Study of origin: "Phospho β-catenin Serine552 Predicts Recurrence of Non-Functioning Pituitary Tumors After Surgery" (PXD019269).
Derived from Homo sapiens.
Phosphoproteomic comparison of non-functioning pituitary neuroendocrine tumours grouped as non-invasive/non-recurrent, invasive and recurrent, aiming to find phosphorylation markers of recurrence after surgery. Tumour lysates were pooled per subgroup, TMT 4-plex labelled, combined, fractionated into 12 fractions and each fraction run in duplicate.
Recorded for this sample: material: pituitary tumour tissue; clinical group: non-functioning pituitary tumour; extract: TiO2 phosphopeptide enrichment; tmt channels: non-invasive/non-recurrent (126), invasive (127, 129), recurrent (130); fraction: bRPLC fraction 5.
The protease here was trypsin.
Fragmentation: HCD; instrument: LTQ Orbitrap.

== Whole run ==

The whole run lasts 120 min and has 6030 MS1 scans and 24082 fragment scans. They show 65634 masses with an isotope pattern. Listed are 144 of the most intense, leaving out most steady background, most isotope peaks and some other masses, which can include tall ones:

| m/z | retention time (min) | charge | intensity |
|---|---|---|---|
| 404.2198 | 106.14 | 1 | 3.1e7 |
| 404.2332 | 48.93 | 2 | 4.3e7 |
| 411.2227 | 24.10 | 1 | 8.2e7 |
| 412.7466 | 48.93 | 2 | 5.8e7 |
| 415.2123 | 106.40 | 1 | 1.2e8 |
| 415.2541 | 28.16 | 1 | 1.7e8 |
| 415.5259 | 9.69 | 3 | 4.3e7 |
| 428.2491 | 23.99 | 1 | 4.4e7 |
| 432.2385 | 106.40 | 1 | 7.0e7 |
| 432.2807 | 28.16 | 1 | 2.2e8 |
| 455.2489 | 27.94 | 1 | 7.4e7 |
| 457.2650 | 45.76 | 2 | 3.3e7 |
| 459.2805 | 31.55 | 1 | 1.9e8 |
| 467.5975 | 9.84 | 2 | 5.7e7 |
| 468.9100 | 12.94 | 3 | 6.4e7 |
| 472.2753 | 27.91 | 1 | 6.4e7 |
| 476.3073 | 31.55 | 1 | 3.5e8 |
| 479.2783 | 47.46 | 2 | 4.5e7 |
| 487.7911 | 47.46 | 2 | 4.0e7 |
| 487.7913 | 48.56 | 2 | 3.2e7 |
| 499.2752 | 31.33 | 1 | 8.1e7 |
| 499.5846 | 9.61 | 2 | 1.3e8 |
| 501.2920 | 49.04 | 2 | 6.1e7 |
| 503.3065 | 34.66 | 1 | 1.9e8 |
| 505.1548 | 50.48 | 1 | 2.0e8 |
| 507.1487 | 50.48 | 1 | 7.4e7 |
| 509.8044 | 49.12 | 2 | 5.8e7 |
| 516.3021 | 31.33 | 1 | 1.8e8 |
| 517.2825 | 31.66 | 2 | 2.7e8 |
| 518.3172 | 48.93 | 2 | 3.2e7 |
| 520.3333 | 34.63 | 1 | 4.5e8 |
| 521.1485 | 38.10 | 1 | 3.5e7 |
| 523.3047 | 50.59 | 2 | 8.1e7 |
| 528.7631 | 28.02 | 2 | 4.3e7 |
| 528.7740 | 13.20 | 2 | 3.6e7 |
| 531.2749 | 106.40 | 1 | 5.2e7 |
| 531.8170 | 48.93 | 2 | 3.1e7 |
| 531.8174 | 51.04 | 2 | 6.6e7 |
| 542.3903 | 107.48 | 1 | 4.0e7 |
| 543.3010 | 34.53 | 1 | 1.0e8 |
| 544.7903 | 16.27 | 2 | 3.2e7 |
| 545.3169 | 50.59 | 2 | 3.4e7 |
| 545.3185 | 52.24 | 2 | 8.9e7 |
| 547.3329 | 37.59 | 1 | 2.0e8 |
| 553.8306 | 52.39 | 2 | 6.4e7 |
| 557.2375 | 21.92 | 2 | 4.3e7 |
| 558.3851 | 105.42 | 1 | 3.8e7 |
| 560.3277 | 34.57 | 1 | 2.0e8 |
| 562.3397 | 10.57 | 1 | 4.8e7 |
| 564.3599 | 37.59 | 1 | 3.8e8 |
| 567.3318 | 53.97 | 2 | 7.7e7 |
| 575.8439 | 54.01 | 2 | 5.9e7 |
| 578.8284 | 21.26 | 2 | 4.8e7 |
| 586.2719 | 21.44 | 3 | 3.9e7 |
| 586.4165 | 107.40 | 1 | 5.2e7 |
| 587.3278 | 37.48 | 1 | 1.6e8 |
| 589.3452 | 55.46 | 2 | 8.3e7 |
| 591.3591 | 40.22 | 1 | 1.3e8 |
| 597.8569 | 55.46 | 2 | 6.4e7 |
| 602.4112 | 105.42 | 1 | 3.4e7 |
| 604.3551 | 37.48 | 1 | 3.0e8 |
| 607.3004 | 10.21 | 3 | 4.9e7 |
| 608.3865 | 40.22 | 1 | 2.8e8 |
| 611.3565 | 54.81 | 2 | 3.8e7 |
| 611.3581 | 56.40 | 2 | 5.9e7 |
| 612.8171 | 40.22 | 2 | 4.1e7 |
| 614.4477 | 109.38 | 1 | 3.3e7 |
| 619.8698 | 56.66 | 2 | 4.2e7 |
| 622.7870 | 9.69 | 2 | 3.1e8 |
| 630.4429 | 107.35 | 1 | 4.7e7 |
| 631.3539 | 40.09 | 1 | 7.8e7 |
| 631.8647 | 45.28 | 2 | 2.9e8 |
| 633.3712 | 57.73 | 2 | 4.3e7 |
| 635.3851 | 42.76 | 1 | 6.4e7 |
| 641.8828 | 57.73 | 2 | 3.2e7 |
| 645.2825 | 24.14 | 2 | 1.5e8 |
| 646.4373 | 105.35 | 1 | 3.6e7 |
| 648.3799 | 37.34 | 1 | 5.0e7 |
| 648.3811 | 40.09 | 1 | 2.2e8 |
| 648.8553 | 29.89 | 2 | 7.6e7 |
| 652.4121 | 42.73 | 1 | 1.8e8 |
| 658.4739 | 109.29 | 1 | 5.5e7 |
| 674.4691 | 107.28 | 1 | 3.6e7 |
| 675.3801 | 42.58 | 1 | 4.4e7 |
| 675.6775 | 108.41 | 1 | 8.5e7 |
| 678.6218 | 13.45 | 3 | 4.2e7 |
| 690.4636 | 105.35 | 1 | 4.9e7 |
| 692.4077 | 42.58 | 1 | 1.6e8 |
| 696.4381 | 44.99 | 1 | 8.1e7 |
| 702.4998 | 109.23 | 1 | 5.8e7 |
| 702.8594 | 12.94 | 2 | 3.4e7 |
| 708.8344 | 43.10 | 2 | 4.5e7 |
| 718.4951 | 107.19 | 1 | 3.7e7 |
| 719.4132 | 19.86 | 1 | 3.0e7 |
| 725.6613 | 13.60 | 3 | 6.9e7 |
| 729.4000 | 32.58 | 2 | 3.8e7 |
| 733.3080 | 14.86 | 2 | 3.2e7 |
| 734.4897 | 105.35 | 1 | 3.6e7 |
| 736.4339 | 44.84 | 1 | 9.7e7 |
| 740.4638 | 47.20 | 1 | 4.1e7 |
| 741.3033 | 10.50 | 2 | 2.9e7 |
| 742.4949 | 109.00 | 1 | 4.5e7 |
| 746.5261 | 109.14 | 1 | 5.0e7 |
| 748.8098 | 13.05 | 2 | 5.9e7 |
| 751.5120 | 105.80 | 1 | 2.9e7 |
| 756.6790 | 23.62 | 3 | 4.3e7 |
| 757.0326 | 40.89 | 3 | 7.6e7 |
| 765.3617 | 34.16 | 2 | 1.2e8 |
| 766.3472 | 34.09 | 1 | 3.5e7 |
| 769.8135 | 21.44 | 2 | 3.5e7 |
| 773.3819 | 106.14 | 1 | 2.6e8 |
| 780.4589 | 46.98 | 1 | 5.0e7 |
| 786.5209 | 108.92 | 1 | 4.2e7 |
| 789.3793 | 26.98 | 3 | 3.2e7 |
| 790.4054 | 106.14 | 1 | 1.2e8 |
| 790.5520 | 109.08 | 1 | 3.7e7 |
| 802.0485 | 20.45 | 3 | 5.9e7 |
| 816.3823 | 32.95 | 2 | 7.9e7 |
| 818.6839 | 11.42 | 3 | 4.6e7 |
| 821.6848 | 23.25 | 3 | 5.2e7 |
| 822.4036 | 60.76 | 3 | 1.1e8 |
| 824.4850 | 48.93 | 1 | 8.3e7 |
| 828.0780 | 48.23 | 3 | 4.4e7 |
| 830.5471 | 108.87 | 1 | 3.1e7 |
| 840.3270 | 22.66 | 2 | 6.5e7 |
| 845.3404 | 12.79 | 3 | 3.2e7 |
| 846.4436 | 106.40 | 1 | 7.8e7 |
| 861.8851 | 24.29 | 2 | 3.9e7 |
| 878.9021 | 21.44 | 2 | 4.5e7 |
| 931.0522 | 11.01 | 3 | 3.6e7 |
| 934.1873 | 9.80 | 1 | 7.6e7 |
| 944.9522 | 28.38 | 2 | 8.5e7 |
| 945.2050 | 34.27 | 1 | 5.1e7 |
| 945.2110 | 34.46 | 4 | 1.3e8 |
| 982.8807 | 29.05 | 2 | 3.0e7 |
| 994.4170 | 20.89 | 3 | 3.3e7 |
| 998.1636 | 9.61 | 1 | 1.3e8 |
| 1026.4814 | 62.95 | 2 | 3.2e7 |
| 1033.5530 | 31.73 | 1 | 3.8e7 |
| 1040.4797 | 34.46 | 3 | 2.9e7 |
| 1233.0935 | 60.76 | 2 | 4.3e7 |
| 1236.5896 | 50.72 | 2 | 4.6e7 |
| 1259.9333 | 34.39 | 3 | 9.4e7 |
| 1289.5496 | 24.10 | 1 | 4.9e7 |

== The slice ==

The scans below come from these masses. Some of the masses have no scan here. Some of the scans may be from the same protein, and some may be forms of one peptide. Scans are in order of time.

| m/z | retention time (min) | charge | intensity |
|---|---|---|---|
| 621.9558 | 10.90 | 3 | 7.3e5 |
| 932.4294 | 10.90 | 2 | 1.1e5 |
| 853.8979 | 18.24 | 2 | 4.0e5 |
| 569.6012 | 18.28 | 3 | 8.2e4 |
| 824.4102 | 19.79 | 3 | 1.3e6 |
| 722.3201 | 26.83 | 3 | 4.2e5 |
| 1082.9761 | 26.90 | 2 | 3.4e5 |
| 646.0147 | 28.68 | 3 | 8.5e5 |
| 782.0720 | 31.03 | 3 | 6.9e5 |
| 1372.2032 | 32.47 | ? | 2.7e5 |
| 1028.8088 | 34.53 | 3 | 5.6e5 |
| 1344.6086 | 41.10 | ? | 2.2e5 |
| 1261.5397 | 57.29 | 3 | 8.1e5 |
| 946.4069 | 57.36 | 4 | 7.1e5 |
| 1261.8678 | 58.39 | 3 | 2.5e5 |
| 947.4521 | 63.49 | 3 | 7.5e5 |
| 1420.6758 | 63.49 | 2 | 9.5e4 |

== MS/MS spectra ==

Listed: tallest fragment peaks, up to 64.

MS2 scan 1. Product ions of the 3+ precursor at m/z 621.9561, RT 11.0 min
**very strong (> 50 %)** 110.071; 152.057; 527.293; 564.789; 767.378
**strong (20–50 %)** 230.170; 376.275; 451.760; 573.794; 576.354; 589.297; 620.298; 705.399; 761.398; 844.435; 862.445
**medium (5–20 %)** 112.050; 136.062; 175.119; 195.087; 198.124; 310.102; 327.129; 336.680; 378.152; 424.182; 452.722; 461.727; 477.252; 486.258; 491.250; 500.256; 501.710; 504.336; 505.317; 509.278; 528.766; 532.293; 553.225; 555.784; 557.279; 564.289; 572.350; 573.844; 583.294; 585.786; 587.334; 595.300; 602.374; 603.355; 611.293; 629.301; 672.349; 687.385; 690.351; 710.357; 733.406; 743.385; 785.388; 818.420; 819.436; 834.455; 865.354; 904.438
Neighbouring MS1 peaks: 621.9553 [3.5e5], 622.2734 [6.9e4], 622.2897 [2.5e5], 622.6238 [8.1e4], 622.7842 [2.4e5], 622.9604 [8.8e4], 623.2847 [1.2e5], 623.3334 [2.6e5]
Leading candidate: [TMT6plex]-GTGSASATHGGGS[Phospho]PPGTR [high, 99%]
From: Large proline-rich protein BAG6 (BAG6, P46379)
Fragment annotation:
* 110.071 = imm(H)
* 175.119 = y1
* 195.087 = internal-HG
* 230.170 = intact tag
* 452.722 = y10-H3PO4++
* 491.250 = b9-H2O++
* 500.256 = b9++
* 501.710 = y10++
* 509.278 = y5-H2O
* 527.293 = y5
* 528.766 = b10++
* 532.293 = b4
* 557.279 = b11++
* 585.786 = b12++
* 589.297 = prec-H3PO4+++
* 620.298 = b13-H3PO4++
* 672.349 = b6-H2O
* 710.357 = y8-H3PO4
* 733.406 = a7
* 743.385 = b7-H2O
* 761.398 = b7
* 767.378 = y9-H3PO4
* 834.455 = a8
* 844.435 = b8-H2O
* 862.445 = b8
* 865.354 = y9
* 904.438 = y10-H3PO4

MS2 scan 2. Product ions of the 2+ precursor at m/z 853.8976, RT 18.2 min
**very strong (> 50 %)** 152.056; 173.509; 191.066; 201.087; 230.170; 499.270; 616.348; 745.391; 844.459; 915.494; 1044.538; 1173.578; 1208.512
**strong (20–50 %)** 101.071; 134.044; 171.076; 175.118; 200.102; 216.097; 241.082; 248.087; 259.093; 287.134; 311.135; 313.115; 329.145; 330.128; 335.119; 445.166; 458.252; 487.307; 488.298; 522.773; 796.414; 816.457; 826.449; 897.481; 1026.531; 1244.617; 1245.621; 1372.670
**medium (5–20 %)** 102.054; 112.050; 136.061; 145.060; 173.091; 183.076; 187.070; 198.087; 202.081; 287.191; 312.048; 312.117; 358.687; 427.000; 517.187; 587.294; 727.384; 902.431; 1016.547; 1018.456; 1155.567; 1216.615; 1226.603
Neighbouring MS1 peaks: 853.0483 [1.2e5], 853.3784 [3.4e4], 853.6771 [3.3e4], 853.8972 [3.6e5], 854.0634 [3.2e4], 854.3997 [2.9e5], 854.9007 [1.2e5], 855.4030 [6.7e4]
Leading candidate: EK[TMT6plex]EEVAEEAQSGGD [high, 99%]
From: Gamma-synuclein (SNCG, O76070)
Fragment annotation:
* 101.071 = imm(Q)
* 102.054 = a1
* 134.044 = y1
* 145.060 = internal-SG
* 173.091 = internal-AE-CO
* 183.076 = internal-AE-H2O
* 191.066 = y2
* 198.087 = internal-QS-H2O
* 200.102 = internal-AQ
* 201.087 = internal-AE
* 202.081 = internal-SGG
* 216.097 = internal-QS
* 230.170 = intact tag
* 241.082 = internal-EE-H2O
* 248.087 = y3
* 259.093 = internal-EE
* 287.134 = internal-AQS
* 311.135 = internal-EAQ-H2O
* 312.117 = internal-AEE-H2O
* 329.145 = internal-EAQ
* 330.128 = internal-AEE
* 335.119 = y4
* 445.166 = y5-H2O
* 487.307 = b2
* 517.187 = y6-NH3
* 522.773 = b7++
* 587.294 = b8++
* 616.348 = b3
* 727.384 = b4-H2O
* 745.391 = b4
* 826.449 = b5-H2O
* 844.459 = b5
* 897.481 = b6-H2O
* 915.494 = b6
* 1016.547 = a7
* 1026.531 = b7-H2O
* 1044.538 = b7
* 1155.567 = b8-H2O
* 1173.578 = b8
* 1216.615 = a9
* 1226.603 = b9-H2O
* 1244.617 = b9
* 1245.621 = b9 M+1
* 1372.670 = b10

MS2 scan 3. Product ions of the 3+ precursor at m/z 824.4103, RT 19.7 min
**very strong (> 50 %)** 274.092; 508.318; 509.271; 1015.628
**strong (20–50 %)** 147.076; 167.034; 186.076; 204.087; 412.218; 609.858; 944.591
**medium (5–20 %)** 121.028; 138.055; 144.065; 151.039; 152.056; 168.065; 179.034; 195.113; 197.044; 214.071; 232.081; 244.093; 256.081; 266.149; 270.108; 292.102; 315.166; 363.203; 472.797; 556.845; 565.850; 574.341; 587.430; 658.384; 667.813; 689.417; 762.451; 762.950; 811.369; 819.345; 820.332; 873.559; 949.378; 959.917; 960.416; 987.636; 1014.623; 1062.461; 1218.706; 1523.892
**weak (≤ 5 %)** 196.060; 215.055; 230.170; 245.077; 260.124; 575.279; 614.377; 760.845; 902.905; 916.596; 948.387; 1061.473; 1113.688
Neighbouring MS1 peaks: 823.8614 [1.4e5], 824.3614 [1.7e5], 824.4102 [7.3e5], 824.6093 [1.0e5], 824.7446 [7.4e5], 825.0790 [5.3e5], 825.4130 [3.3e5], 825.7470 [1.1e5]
Leading candidate: [TMT6plex]-K[TMT6plex]AAGS[Glycan:O-HexNAc1Hex1NeuAc2]AAPPPAQ [fairly high, 90%]
From: Neuron-specific vesicular protein calcyon (CALY, Q9NYX4)
Fragment annotation:
* 138.055 = ox HexNAc fragment
* 144.065 = ox HexNAc fragment
* 147.076 = y1
* 168.065 = ox HexNAc-2H2O
* 186.076 = ox HexNAc-H2O
* 195.113 = internal-PP
* 204.087 = ox HexNAc
* 230.170 = intact tag
* 266.149 = internal-APP
* 274.092 = ox NeuAc-H2O
* 292.102 = ox NeuAc
* 315.166 = y3
* 363.203 = internal-APPP
* 412.218 = y4
* 472.797 = b6++
* 508.318 = b7++
* 509.271 = y5
* 556.845 = b8++
* 587.430 = b1
* 689.417 = b11++
* 762.451 = Y0++
* 762.950 = Y0++ M+1
* 873.559 = b5
* 916.596 = a6
* 944.591 = b6
* 987.636 = a7
* 1015.628 = b7
* 1523.892 = Y0

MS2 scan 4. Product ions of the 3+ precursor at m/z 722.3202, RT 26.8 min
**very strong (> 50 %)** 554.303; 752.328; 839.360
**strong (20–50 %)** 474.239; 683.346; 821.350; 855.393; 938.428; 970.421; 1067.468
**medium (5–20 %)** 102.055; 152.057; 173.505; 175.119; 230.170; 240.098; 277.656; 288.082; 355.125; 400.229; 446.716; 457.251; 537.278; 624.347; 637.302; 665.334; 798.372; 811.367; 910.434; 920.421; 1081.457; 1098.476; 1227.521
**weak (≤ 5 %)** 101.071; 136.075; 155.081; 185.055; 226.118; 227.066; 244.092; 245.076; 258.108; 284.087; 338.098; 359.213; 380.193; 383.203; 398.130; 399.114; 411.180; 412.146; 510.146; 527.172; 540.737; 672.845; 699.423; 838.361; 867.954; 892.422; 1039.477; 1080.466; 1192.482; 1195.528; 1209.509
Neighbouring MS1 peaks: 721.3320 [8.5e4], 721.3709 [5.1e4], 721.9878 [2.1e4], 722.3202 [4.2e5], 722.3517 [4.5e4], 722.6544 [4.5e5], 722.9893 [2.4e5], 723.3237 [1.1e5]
Leading candidate: [TMT6plex]-EDYDSVEQDGDEPGPQR [high, 99%]
From: RNA-binding protein 8A (RBM8A, Q9Y5S9)
Fragment annotation:
* 101.071 = imm(Q)
* 102.055 = imm(E)
* 136.075 = imm(Y)
* 155.081 = internal-PG
* 175.119 = y1
* 226.118 = internal-PQ
* 227.066 = internal-DE-H2O
* 230.170 = intact tag
* 240.098 = internal-EQ-H2O
* 244.092 = internal-QD
* 245.076 = internal-DE
* 258.108 = internal-EQ
* 277.656 = y5++
* 288.082 = internal-DGD
* 359.213 = b1
* 380.193 = internal-PGPQ
* 383.203 = y3-NH3
* 400.229 = y3
* 457.251 = y4
* 474.239 = b2
* 537.278 = y5-NH3
* 540.737 = y10-H2O++
* 554.303 = y5
* 637.302 = b3
* 665.334 = y6-H2O
* 683.346 = y6
* 752.328 = b4
* 798.372 = y7
* 811.367 = a5
* 821.350 = b5-H2O
* 838.361 = y8-NH3
* 839.360 = b5
* 855.393 = y8
* 910.434 = a6
* 920.421 = b6-H2O
* 938.428 = b6
* 970.421 = y9
* 1039.477 = a7
* 1067.468 = b7
* 1080.466 = y10-H2O
* 1081.457 = y10-NH3
* 1098.476 = y10
* 1195.528 = b8
* 1209.509 = y11-H2O
* 1227.521 = y11

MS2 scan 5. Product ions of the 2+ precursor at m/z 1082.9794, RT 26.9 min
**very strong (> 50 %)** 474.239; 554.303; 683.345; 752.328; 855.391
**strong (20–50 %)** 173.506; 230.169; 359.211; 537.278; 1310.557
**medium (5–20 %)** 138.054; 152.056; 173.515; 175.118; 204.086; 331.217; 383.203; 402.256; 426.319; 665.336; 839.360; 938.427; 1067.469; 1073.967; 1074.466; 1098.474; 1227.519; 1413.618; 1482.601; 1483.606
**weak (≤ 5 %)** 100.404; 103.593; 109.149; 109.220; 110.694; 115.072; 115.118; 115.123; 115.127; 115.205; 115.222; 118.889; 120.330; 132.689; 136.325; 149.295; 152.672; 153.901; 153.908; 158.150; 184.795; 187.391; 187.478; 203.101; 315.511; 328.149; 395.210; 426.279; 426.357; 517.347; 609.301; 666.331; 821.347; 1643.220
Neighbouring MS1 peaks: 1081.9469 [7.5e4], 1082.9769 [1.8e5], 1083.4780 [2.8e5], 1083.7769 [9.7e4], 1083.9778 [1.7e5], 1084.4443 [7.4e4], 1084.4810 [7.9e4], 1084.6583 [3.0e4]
The same neutral mass as scan 4, in a different charge state and at about the same time. The peaks in common include scan 4's b6, b7, y1, y5, y6, y8, y10 and y11.
Leading candidate: [TMT6plex]-EDYDSVEQDGDEPGPQR [high, 99%]
From: RNA-binding protein 8A (RBM8A, Q9Y5S9)
Fragment annotation:
* 175.118 = y1
* 230.169 = intact tag
* 331.217 = a1
* 359.211 = b1
* 383.203 = y3-NH3
* 474.239 = b2
* 537.278 = y5-NH3
* 554.303 = y5
* 609.301 = a3
* 665.336 = y6-H2O
* 683.345 = y6
* 752.328 = b4
* 821.347 = b5-H2O
* 839.360 = b5
* 855.391 = y8
* 938.427 = b6
* 1067.469 = b7
* 1073.967 = prec-H2O++
* 1074.466 = prec-NH3++
* 1098.474 = y10
* 1227.519 = y11
* 1310.557 = b9
* 1413.618 = y13
* 1482.601 = b11
* 1483.606 = b11 M+1

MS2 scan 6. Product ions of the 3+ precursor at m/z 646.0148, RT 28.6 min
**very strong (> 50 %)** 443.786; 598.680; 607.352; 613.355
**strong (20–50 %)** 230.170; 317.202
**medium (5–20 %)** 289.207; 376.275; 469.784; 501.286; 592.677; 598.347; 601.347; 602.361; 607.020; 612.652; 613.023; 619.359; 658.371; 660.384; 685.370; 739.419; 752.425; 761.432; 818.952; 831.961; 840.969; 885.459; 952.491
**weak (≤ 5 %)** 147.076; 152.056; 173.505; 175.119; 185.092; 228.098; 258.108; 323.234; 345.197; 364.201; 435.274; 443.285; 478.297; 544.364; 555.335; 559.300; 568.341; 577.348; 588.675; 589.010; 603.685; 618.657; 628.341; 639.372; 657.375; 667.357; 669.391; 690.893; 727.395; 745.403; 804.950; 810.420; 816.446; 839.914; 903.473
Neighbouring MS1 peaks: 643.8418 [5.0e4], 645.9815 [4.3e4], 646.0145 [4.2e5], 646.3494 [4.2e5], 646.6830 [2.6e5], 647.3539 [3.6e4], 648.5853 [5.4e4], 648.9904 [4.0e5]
Leading candidate: [TMT6plex]-SPSPSPTS[Phospho]PGSLRK[TMT6plex] [high, 98%]
From: Serine/threonine-protein kinase DCLK1 (DCLK1, O15075)
Fragment annotation:
* 185.092 = internal-PS
* 230.170 = intact tag
* 289.207 = a1
* 317.202 = b1
* 323.234 = y3++
* 376.275 = y1
* 435.274 = y6-NH3++
* 443.786 = y6++
* 478.297 = y7-H3PO4++
* 501.286 = b3
* 577.348 = y9-H3PO4++
* 613.355 = prec-H3PO4+++
* 657.375 = a5
* 667.357 = b5-H2O
* 669.391 = y11-H3PO4++
* 685.370 = b5
* 761.432 = y13-H3PO4++
* 810.420 = y13++
* 952.491 = b8-H3PO4

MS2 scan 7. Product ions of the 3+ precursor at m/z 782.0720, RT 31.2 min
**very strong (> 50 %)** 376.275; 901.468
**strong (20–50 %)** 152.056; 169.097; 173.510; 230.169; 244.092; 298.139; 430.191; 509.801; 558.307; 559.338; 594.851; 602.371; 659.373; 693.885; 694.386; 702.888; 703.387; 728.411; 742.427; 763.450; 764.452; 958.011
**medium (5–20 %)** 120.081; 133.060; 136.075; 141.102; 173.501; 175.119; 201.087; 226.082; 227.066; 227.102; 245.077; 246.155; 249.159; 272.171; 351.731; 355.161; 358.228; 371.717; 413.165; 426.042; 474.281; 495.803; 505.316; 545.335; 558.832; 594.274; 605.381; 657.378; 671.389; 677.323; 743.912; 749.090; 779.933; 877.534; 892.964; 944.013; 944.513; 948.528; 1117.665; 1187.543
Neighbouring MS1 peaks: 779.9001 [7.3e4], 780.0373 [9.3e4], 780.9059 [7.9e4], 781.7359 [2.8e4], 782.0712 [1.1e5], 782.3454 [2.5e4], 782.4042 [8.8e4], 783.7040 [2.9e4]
Leading candidate: [TMT6plex]-QAEVANQETK[TMT6plex]EDLPAEN [fairly high, 90%]
From: Non-histone chromosomal protein HMG-14 (HMGN1, P05114)
Fragment annotation:
* 133.060 = y1
* 230.169 = intact tag
* 244.092 = y2-H2O
* 245.077 = y2-NH3
* 298.139 = internal-PAE
* 358.228 = b1
* 413.165 = y4-NH3
* 430.191 = y4
* 558.307 = b3
* 657.378 = b4
* 728.411 = b5
* 892.964 = b12-NH3++
* 901.468 = b12++
* 958.011 = b13++

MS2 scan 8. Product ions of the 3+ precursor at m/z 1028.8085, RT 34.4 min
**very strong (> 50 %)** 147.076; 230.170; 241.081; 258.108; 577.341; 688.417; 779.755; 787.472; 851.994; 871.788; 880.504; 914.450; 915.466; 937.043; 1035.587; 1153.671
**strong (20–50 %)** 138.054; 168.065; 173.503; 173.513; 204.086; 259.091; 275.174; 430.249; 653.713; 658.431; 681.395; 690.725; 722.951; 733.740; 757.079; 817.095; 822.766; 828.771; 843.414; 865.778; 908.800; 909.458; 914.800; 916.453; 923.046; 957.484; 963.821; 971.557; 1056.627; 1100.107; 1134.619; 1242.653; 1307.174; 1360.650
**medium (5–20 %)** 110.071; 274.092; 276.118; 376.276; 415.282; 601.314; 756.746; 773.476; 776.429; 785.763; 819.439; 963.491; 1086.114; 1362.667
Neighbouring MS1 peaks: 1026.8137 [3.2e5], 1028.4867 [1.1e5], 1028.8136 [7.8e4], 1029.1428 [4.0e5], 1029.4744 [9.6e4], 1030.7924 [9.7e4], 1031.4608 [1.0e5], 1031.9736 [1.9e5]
Leading candidate: [TMT6plex]-K[TMT6plex]LEK[TMT6plex]EEEEGIS[Phospho]QESS[Phospho]EEEQ [low, 55%]; [TMT6plex]-K[TMT6plex]LEK[TMT6plex]EEEEGIS[Phospho]QES[Phospho]SEEEQ [low, 45%]
From: High mobility group protein HMG-I/HMG-Y (HMGA1, P17096)
Fragment annotation under the best match:
* 147.076 = y1
* 230.170 = intact tag
* 258.108 = y2-H2O
* 259.091 = y2-NH3
* 276.118 = y2
* 415.282 = b3++
* 658.431 = b5++
* 722.951 = b6++
* 787.472 = b7++
* 851.994 = b8++
* 880.504 = b9++
* 937.043 = b10++
* 971.557 = b11-H3PO4++
* 1035.587 = b12-H3PO4++
* 1100.107 = b13-H3PO4++

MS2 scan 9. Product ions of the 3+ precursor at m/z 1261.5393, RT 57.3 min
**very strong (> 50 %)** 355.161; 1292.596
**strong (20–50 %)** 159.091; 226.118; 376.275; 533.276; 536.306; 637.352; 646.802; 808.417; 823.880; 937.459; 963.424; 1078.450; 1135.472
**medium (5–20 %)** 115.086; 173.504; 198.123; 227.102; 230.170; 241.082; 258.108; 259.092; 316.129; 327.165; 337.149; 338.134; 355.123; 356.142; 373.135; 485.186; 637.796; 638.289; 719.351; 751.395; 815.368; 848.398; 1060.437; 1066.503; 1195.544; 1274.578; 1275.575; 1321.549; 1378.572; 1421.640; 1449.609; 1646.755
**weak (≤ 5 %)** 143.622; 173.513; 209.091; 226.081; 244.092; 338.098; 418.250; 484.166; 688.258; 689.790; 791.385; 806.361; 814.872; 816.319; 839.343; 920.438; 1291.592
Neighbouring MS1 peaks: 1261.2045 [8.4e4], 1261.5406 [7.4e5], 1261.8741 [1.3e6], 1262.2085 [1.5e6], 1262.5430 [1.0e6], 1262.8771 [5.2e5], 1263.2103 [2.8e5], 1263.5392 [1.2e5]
Leading candidate: [TMT6plex]-STDWEDDGWGAWEENEPQEPEEEGNTC[Carbamidomethyl]K[TMT6plex] [high, 99%]
From: Rab3 GTPase-activating protein non-catalytic subunit (RAB3GAP2, Q9H2M9)
Fragment annotation:
* 159.091 = imm(W)
* 198.123 = internal-PQ-CO
* 209.091 = internal-EP-H2O
* 226.081 = internal-EN-H2O
* 226.118 = internal-PQ
* 227.102 = internal-EP
* 230.170 = intact tag
* 241.082 = internal-EE-H2O
* 244.092 = internal-EN
* 258.108 = internal-QE
* 259.092 = internal-EE
* 316.129 = internal-WE
* 337.149 = internal-EPQ-H2O
* 338.134 = internal-EPE-H2O
* 355.123 = internal-EEN-H2O
* 355.161 = internal-EPQ
* 356.142 = internal-EPE
* 373.135 = internal-EEN
* 376.275 = y1
* 418.250 = b2
* 485.186 = internal-EPEE
* 533.276 = b3
* 536.306 = y2
* 637.352 = y3
* 637.796 = y9-H2O++
* 638.289 = y9-NH3++
* 646.802 = y9++
* 719.351 = b4
* 751.395 = y4
* 791.385 = y5-NH3
* 808.417 = y5
* 814.872 = y12-H2O++
* 815.368 = y12-NH3++
* 823.880 = y12++
* 848.398 = b5
* 920.438 = y6-NH3
* 937.459 = y6
* 963.424 = b6
* 1060.437 = b7-H2O
* 1066.503 = y7
* 1078.450 = b7
* 1135.472 = b8
* 1195.544 = y8
* 1274.578 = y9-H2O
* 1275.575 = y9-NH3
* 1292.596 = y9
* 1321.549 = b9
* 1378.572 = b10
* 1421.640 = y10
* 1449.609 = b11
* 1646.755 = y12

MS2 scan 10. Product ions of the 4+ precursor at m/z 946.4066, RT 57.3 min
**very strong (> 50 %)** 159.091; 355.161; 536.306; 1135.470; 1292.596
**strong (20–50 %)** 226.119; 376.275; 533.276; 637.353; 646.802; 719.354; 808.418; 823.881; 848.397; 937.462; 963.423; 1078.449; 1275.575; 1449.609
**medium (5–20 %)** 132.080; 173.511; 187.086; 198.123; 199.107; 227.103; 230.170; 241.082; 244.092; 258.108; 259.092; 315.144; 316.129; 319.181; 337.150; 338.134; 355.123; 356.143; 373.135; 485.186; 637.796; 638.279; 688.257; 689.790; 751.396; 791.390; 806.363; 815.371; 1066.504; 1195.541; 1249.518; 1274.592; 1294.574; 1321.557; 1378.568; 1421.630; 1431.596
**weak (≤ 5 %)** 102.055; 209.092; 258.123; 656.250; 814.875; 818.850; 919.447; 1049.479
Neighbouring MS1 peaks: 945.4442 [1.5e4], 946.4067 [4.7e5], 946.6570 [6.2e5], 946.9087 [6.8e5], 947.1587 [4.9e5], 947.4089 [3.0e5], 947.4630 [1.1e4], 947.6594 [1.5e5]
The same neutral mass as scan 9, at another charge and at about the same time. Recurring here: that scan's y5, y6, y7, y8, y9, y9++, y10 and y12++.
Leading candidate: [TMT6plex]-STDWEDDGWGAWEENEPQEPEEEGNTC[Carbamidomethyl]K[TMT6plex] [high, 99%]
From: Rab3 GTPase-activating protein non-catalytic subunit (RAB3GAP2, Q9H2M9)
Fragment annotation:
* 102.055 = imm(E)
* 159.091 = imm(W)
* 198.123 = internal-PQ-CO
* 199.107 = internal-EP-CO
* 209.092 = internal-EP-H2O
* 226.119 = internal-PQ
* 227.103 = internal-EP
* 230.170 = intact tag
* 241.082 = internal-EE-H2O
* 244.092 = internal-EN
* 258.108 = internal-QE
* 258.123 = internal-AW
* 259.092 = internal-EE
* 315.144 = internal-WGA
* 316.129 = internal-WE
* 319.181 = y3++
* 337.150 = internal-EPQ-H2O
* 338.134 = internal-EPE-H2O
* 355.123 = internal-EEN-H2O
* 355.161 = internal-EPQ
* 356.143 = internal-EPE
* 373.135 = internal-EEN
* 376.275 = y1
* 485.186 = internal-EPEE
* 533.276 = b3
* 536.306 = y2
* 637.353 = y3
* 637.796 = y9-H2O++
* 646.802 = y9++
* 656.250 = internal-PEEEGN
* 719.354 = b4
* 751.396 = y4
* 791.390 = y5-NH3
* 808.418 = y5
* 814.875 = y12-H2O++
* 815.371 = y12-NH3++
* 823.881 = y12++
* 848.397 = b5
* 919.447 = y6-H2O
* 937.462 = y6
* 963.423 = b6
* 1049.479 = y7-NH3
* 1066.504 = y7
* 1078.449 = b7
* 1135.470 = b8
* 1195.541 = y8
* 1274.592 = y9-H2O
* 1275.575 = y9-NH3
* 1292.596 = y9
* 1321.557 = b9
* 1378.568 = b10
* 1421.630 = y10
* 1431.596 = b11-H2O
* 1449.609 = b11

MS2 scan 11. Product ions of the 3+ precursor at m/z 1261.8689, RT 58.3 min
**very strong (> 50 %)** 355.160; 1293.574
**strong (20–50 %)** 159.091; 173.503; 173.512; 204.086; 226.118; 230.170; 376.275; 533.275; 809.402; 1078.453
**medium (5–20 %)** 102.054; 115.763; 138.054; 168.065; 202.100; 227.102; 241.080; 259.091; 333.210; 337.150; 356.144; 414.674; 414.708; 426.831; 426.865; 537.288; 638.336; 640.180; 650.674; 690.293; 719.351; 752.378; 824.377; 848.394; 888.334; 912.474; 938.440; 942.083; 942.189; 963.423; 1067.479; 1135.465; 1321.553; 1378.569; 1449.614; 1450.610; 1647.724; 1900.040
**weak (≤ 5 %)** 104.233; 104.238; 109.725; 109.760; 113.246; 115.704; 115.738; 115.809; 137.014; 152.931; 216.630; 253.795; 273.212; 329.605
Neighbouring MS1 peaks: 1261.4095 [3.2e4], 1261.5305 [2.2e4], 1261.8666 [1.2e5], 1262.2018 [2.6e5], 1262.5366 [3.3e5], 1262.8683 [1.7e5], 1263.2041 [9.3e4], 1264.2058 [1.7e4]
Leading candidate: [TMT6plex]-STDWEDDGWGAWEENEPQEPEEEGN[Deamidated]TC[Carbamidomethyl]K[TMT6plex] [very low, 35%]
From: Rab3 GTPase-activating protein non-catalytic subunit (RAB3GAP2, Q9H2M9), if the peptide is right
Fragment annotation:
* 102.054 = imm(E)
* 159.091 = imm(W)
* 226.118 = internal-PQ
* 227.102 = internal-EP
* 230.170 = intact tag
* 241.080 = internal-EE-H2O
* 259.091 = internal-EE
* 337.150 = internal-EPQ-H2O
* 355.160 = internal-EPQ
* 356.144 = internal-EPE
* 376.275 = y1
* 533.275 = b3
* 719.351 = b4
* 752.378 = y4
* 809.402 = y5
* 824.377 = y12++
* 848.394 = b5
* 938.440 = y6
* 963.423 = b6
* 1067.479 = y7
* 1078.453 = b7
* 1135.465 = b8
* 1293.574 = y9
* 1321.553 = b9
* 1378.569 = b10
* 1449.614 = b11
* 1450.610 = b11 M+1
* 1647.724 = y12

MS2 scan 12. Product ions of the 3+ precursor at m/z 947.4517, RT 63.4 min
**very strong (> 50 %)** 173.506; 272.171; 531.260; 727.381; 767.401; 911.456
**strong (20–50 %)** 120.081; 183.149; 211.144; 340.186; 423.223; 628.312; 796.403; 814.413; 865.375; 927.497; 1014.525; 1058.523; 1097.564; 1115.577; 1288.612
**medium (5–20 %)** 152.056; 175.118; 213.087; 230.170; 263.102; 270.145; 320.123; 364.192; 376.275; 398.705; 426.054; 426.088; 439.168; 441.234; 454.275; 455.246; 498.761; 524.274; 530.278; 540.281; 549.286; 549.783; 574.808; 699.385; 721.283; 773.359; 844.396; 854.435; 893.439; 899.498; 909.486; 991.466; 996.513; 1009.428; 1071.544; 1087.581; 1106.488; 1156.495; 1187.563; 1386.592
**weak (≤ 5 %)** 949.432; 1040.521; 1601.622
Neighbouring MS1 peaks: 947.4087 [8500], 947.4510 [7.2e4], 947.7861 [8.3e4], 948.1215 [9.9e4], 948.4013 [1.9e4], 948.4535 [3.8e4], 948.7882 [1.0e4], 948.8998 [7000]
Leading candidate: [TMT6plex]-EGDPVSLSTPLETEFGSPSELS[Phospho]PR [high, 99%]
From: Telomerase Cajal body protein 1 (WRAP53, Q9BUR4)
Fragment annotation:
* 120.081 = imm(F)
* 175.118 = y1
* 183.149 = internal-PL-CO
* 211.144 = internal-PL
* 213.087 = internal-DP
* 230.170 = intact tag
* 272.171 = y2
* 340.186 = internal-PLE
* 439.168 = y3
* 441.234 = internal-TPLE
* 454.275 = y4-H3PO4
* 531.260 = b3
* 628.312 = b4
* 699.385 = a5
* 727.381 = b5
* 767.401 = y7-H3PO4
* 796.403 = b6-H2O
* 814.413 = b6
* 854.435 = y8-H3PO4
* 865.375 = y7
* 899.498 = a7
* 909.486 = b7-H2O
* 911.456 = y9-H3PO4
* 927.497 = b7
* 996.513 = b8-H2O
* 1009.428 = y9
* 1014.525 = b8
* 1058.523 = y10-H3PO4
* 1087.581 = a9
* 1097.564 = b9-H2O
* 1115.577 = b9
* 1156.495 = y10
* 1187.563 = y11-H3PO4
* 1288.612 = y12-H3PO4
* 1386.592 = y12

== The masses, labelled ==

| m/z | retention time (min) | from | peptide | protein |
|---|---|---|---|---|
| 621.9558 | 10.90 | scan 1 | [TMT6plex]-GTGSASATHGGGS[Phospho]PPGTR | BAG6 |
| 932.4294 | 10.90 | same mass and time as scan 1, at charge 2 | [TMT6plex]-GTGSASATHGGGS[Phospho]PPGTR | BAG6 |
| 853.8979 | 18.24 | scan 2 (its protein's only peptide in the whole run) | EK[TMT6plex]EEVAEEAQSGGD | SNCG (rests on one peptide) |
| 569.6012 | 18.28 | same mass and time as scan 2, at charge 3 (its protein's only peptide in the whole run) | EK[TMT6plex]EEVAEEAQSGGD | SNCG (rests on one peptide) |
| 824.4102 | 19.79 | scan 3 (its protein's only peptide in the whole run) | [TMT6plex]-K[TMT6plex]AAGS[Glycan:O-HexNAc1Hex1NeuAc2]AAPPPAQ | CALY (rests on one peptide) |
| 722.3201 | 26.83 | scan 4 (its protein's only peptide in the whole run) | [TMT6plex]-EDYDSVEQDGDEPGPQR | RBM8A (rests on one peptide) |
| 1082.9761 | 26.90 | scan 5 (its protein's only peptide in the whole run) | [TMT6plex]-EDYDSVEQDGDEPGPQR | RBM8A (rests on one peptide) |
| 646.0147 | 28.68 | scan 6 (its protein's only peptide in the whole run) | [TMT6plex]-SPSPSPTS[Phospho]PGSLRK[TMT6plex] | DCLK1 (rests on one peptide) |
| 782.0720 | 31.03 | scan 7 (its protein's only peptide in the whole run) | [TMT6plex]-QAEVANQETK[TMT6plex]EDLPAEN | HMGN1 (rests on one peptide) |
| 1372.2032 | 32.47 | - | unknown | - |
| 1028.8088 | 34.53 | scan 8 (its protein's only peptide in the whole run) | [TMT6plex]-K[TMT6plex]LEK[TMT6plex]EEEEGIS[Phospho]QESS[Phospho]EEEQ (site uncertain) | HMGA1 (rests on one peptide) |
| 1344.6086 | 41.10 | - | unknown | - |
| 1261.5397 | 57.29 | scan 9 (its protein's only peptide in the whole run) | [TMT6plex]-STDWEDDGWGAWEENEPQEPEEEGNTC[Carbamidomethyl]K[TMT6plex] | RAB3GAP2 (rests on one peptide) |
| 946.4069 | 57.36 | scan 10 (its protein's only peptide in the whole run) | [TMT6plex]-STDWEDDGWGAWEENEPQEPEEEGNTC[Carbamidomethyl]K[TMT6plex] | RAB3GAP2 (rests on one peptide) |
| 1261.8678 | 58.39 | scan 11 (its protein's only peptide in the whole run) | [TMT6plex]-STDWEDDGWGAWEENEPQEPEEEGN[Deamidated]TC[Carbamidomethyl]K[TMT6plex] (only a guess) | RAB3GAP2, if the peptide is right (rests on one peptide) |
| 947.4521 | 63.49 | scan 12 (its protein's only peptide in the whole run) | [TMT6plex]-EGDPVSLSTPLETEFGSPSELS[Phospho]PR | WRAP53 (rests on one peptide) |
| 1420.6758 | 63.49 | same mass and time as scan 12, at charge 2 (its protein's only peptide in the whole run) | [TMT6plex]-EGDPVSLSTPLETEFGSPSELS[Phospho]PR | WRAP53 (rests on one peptide) |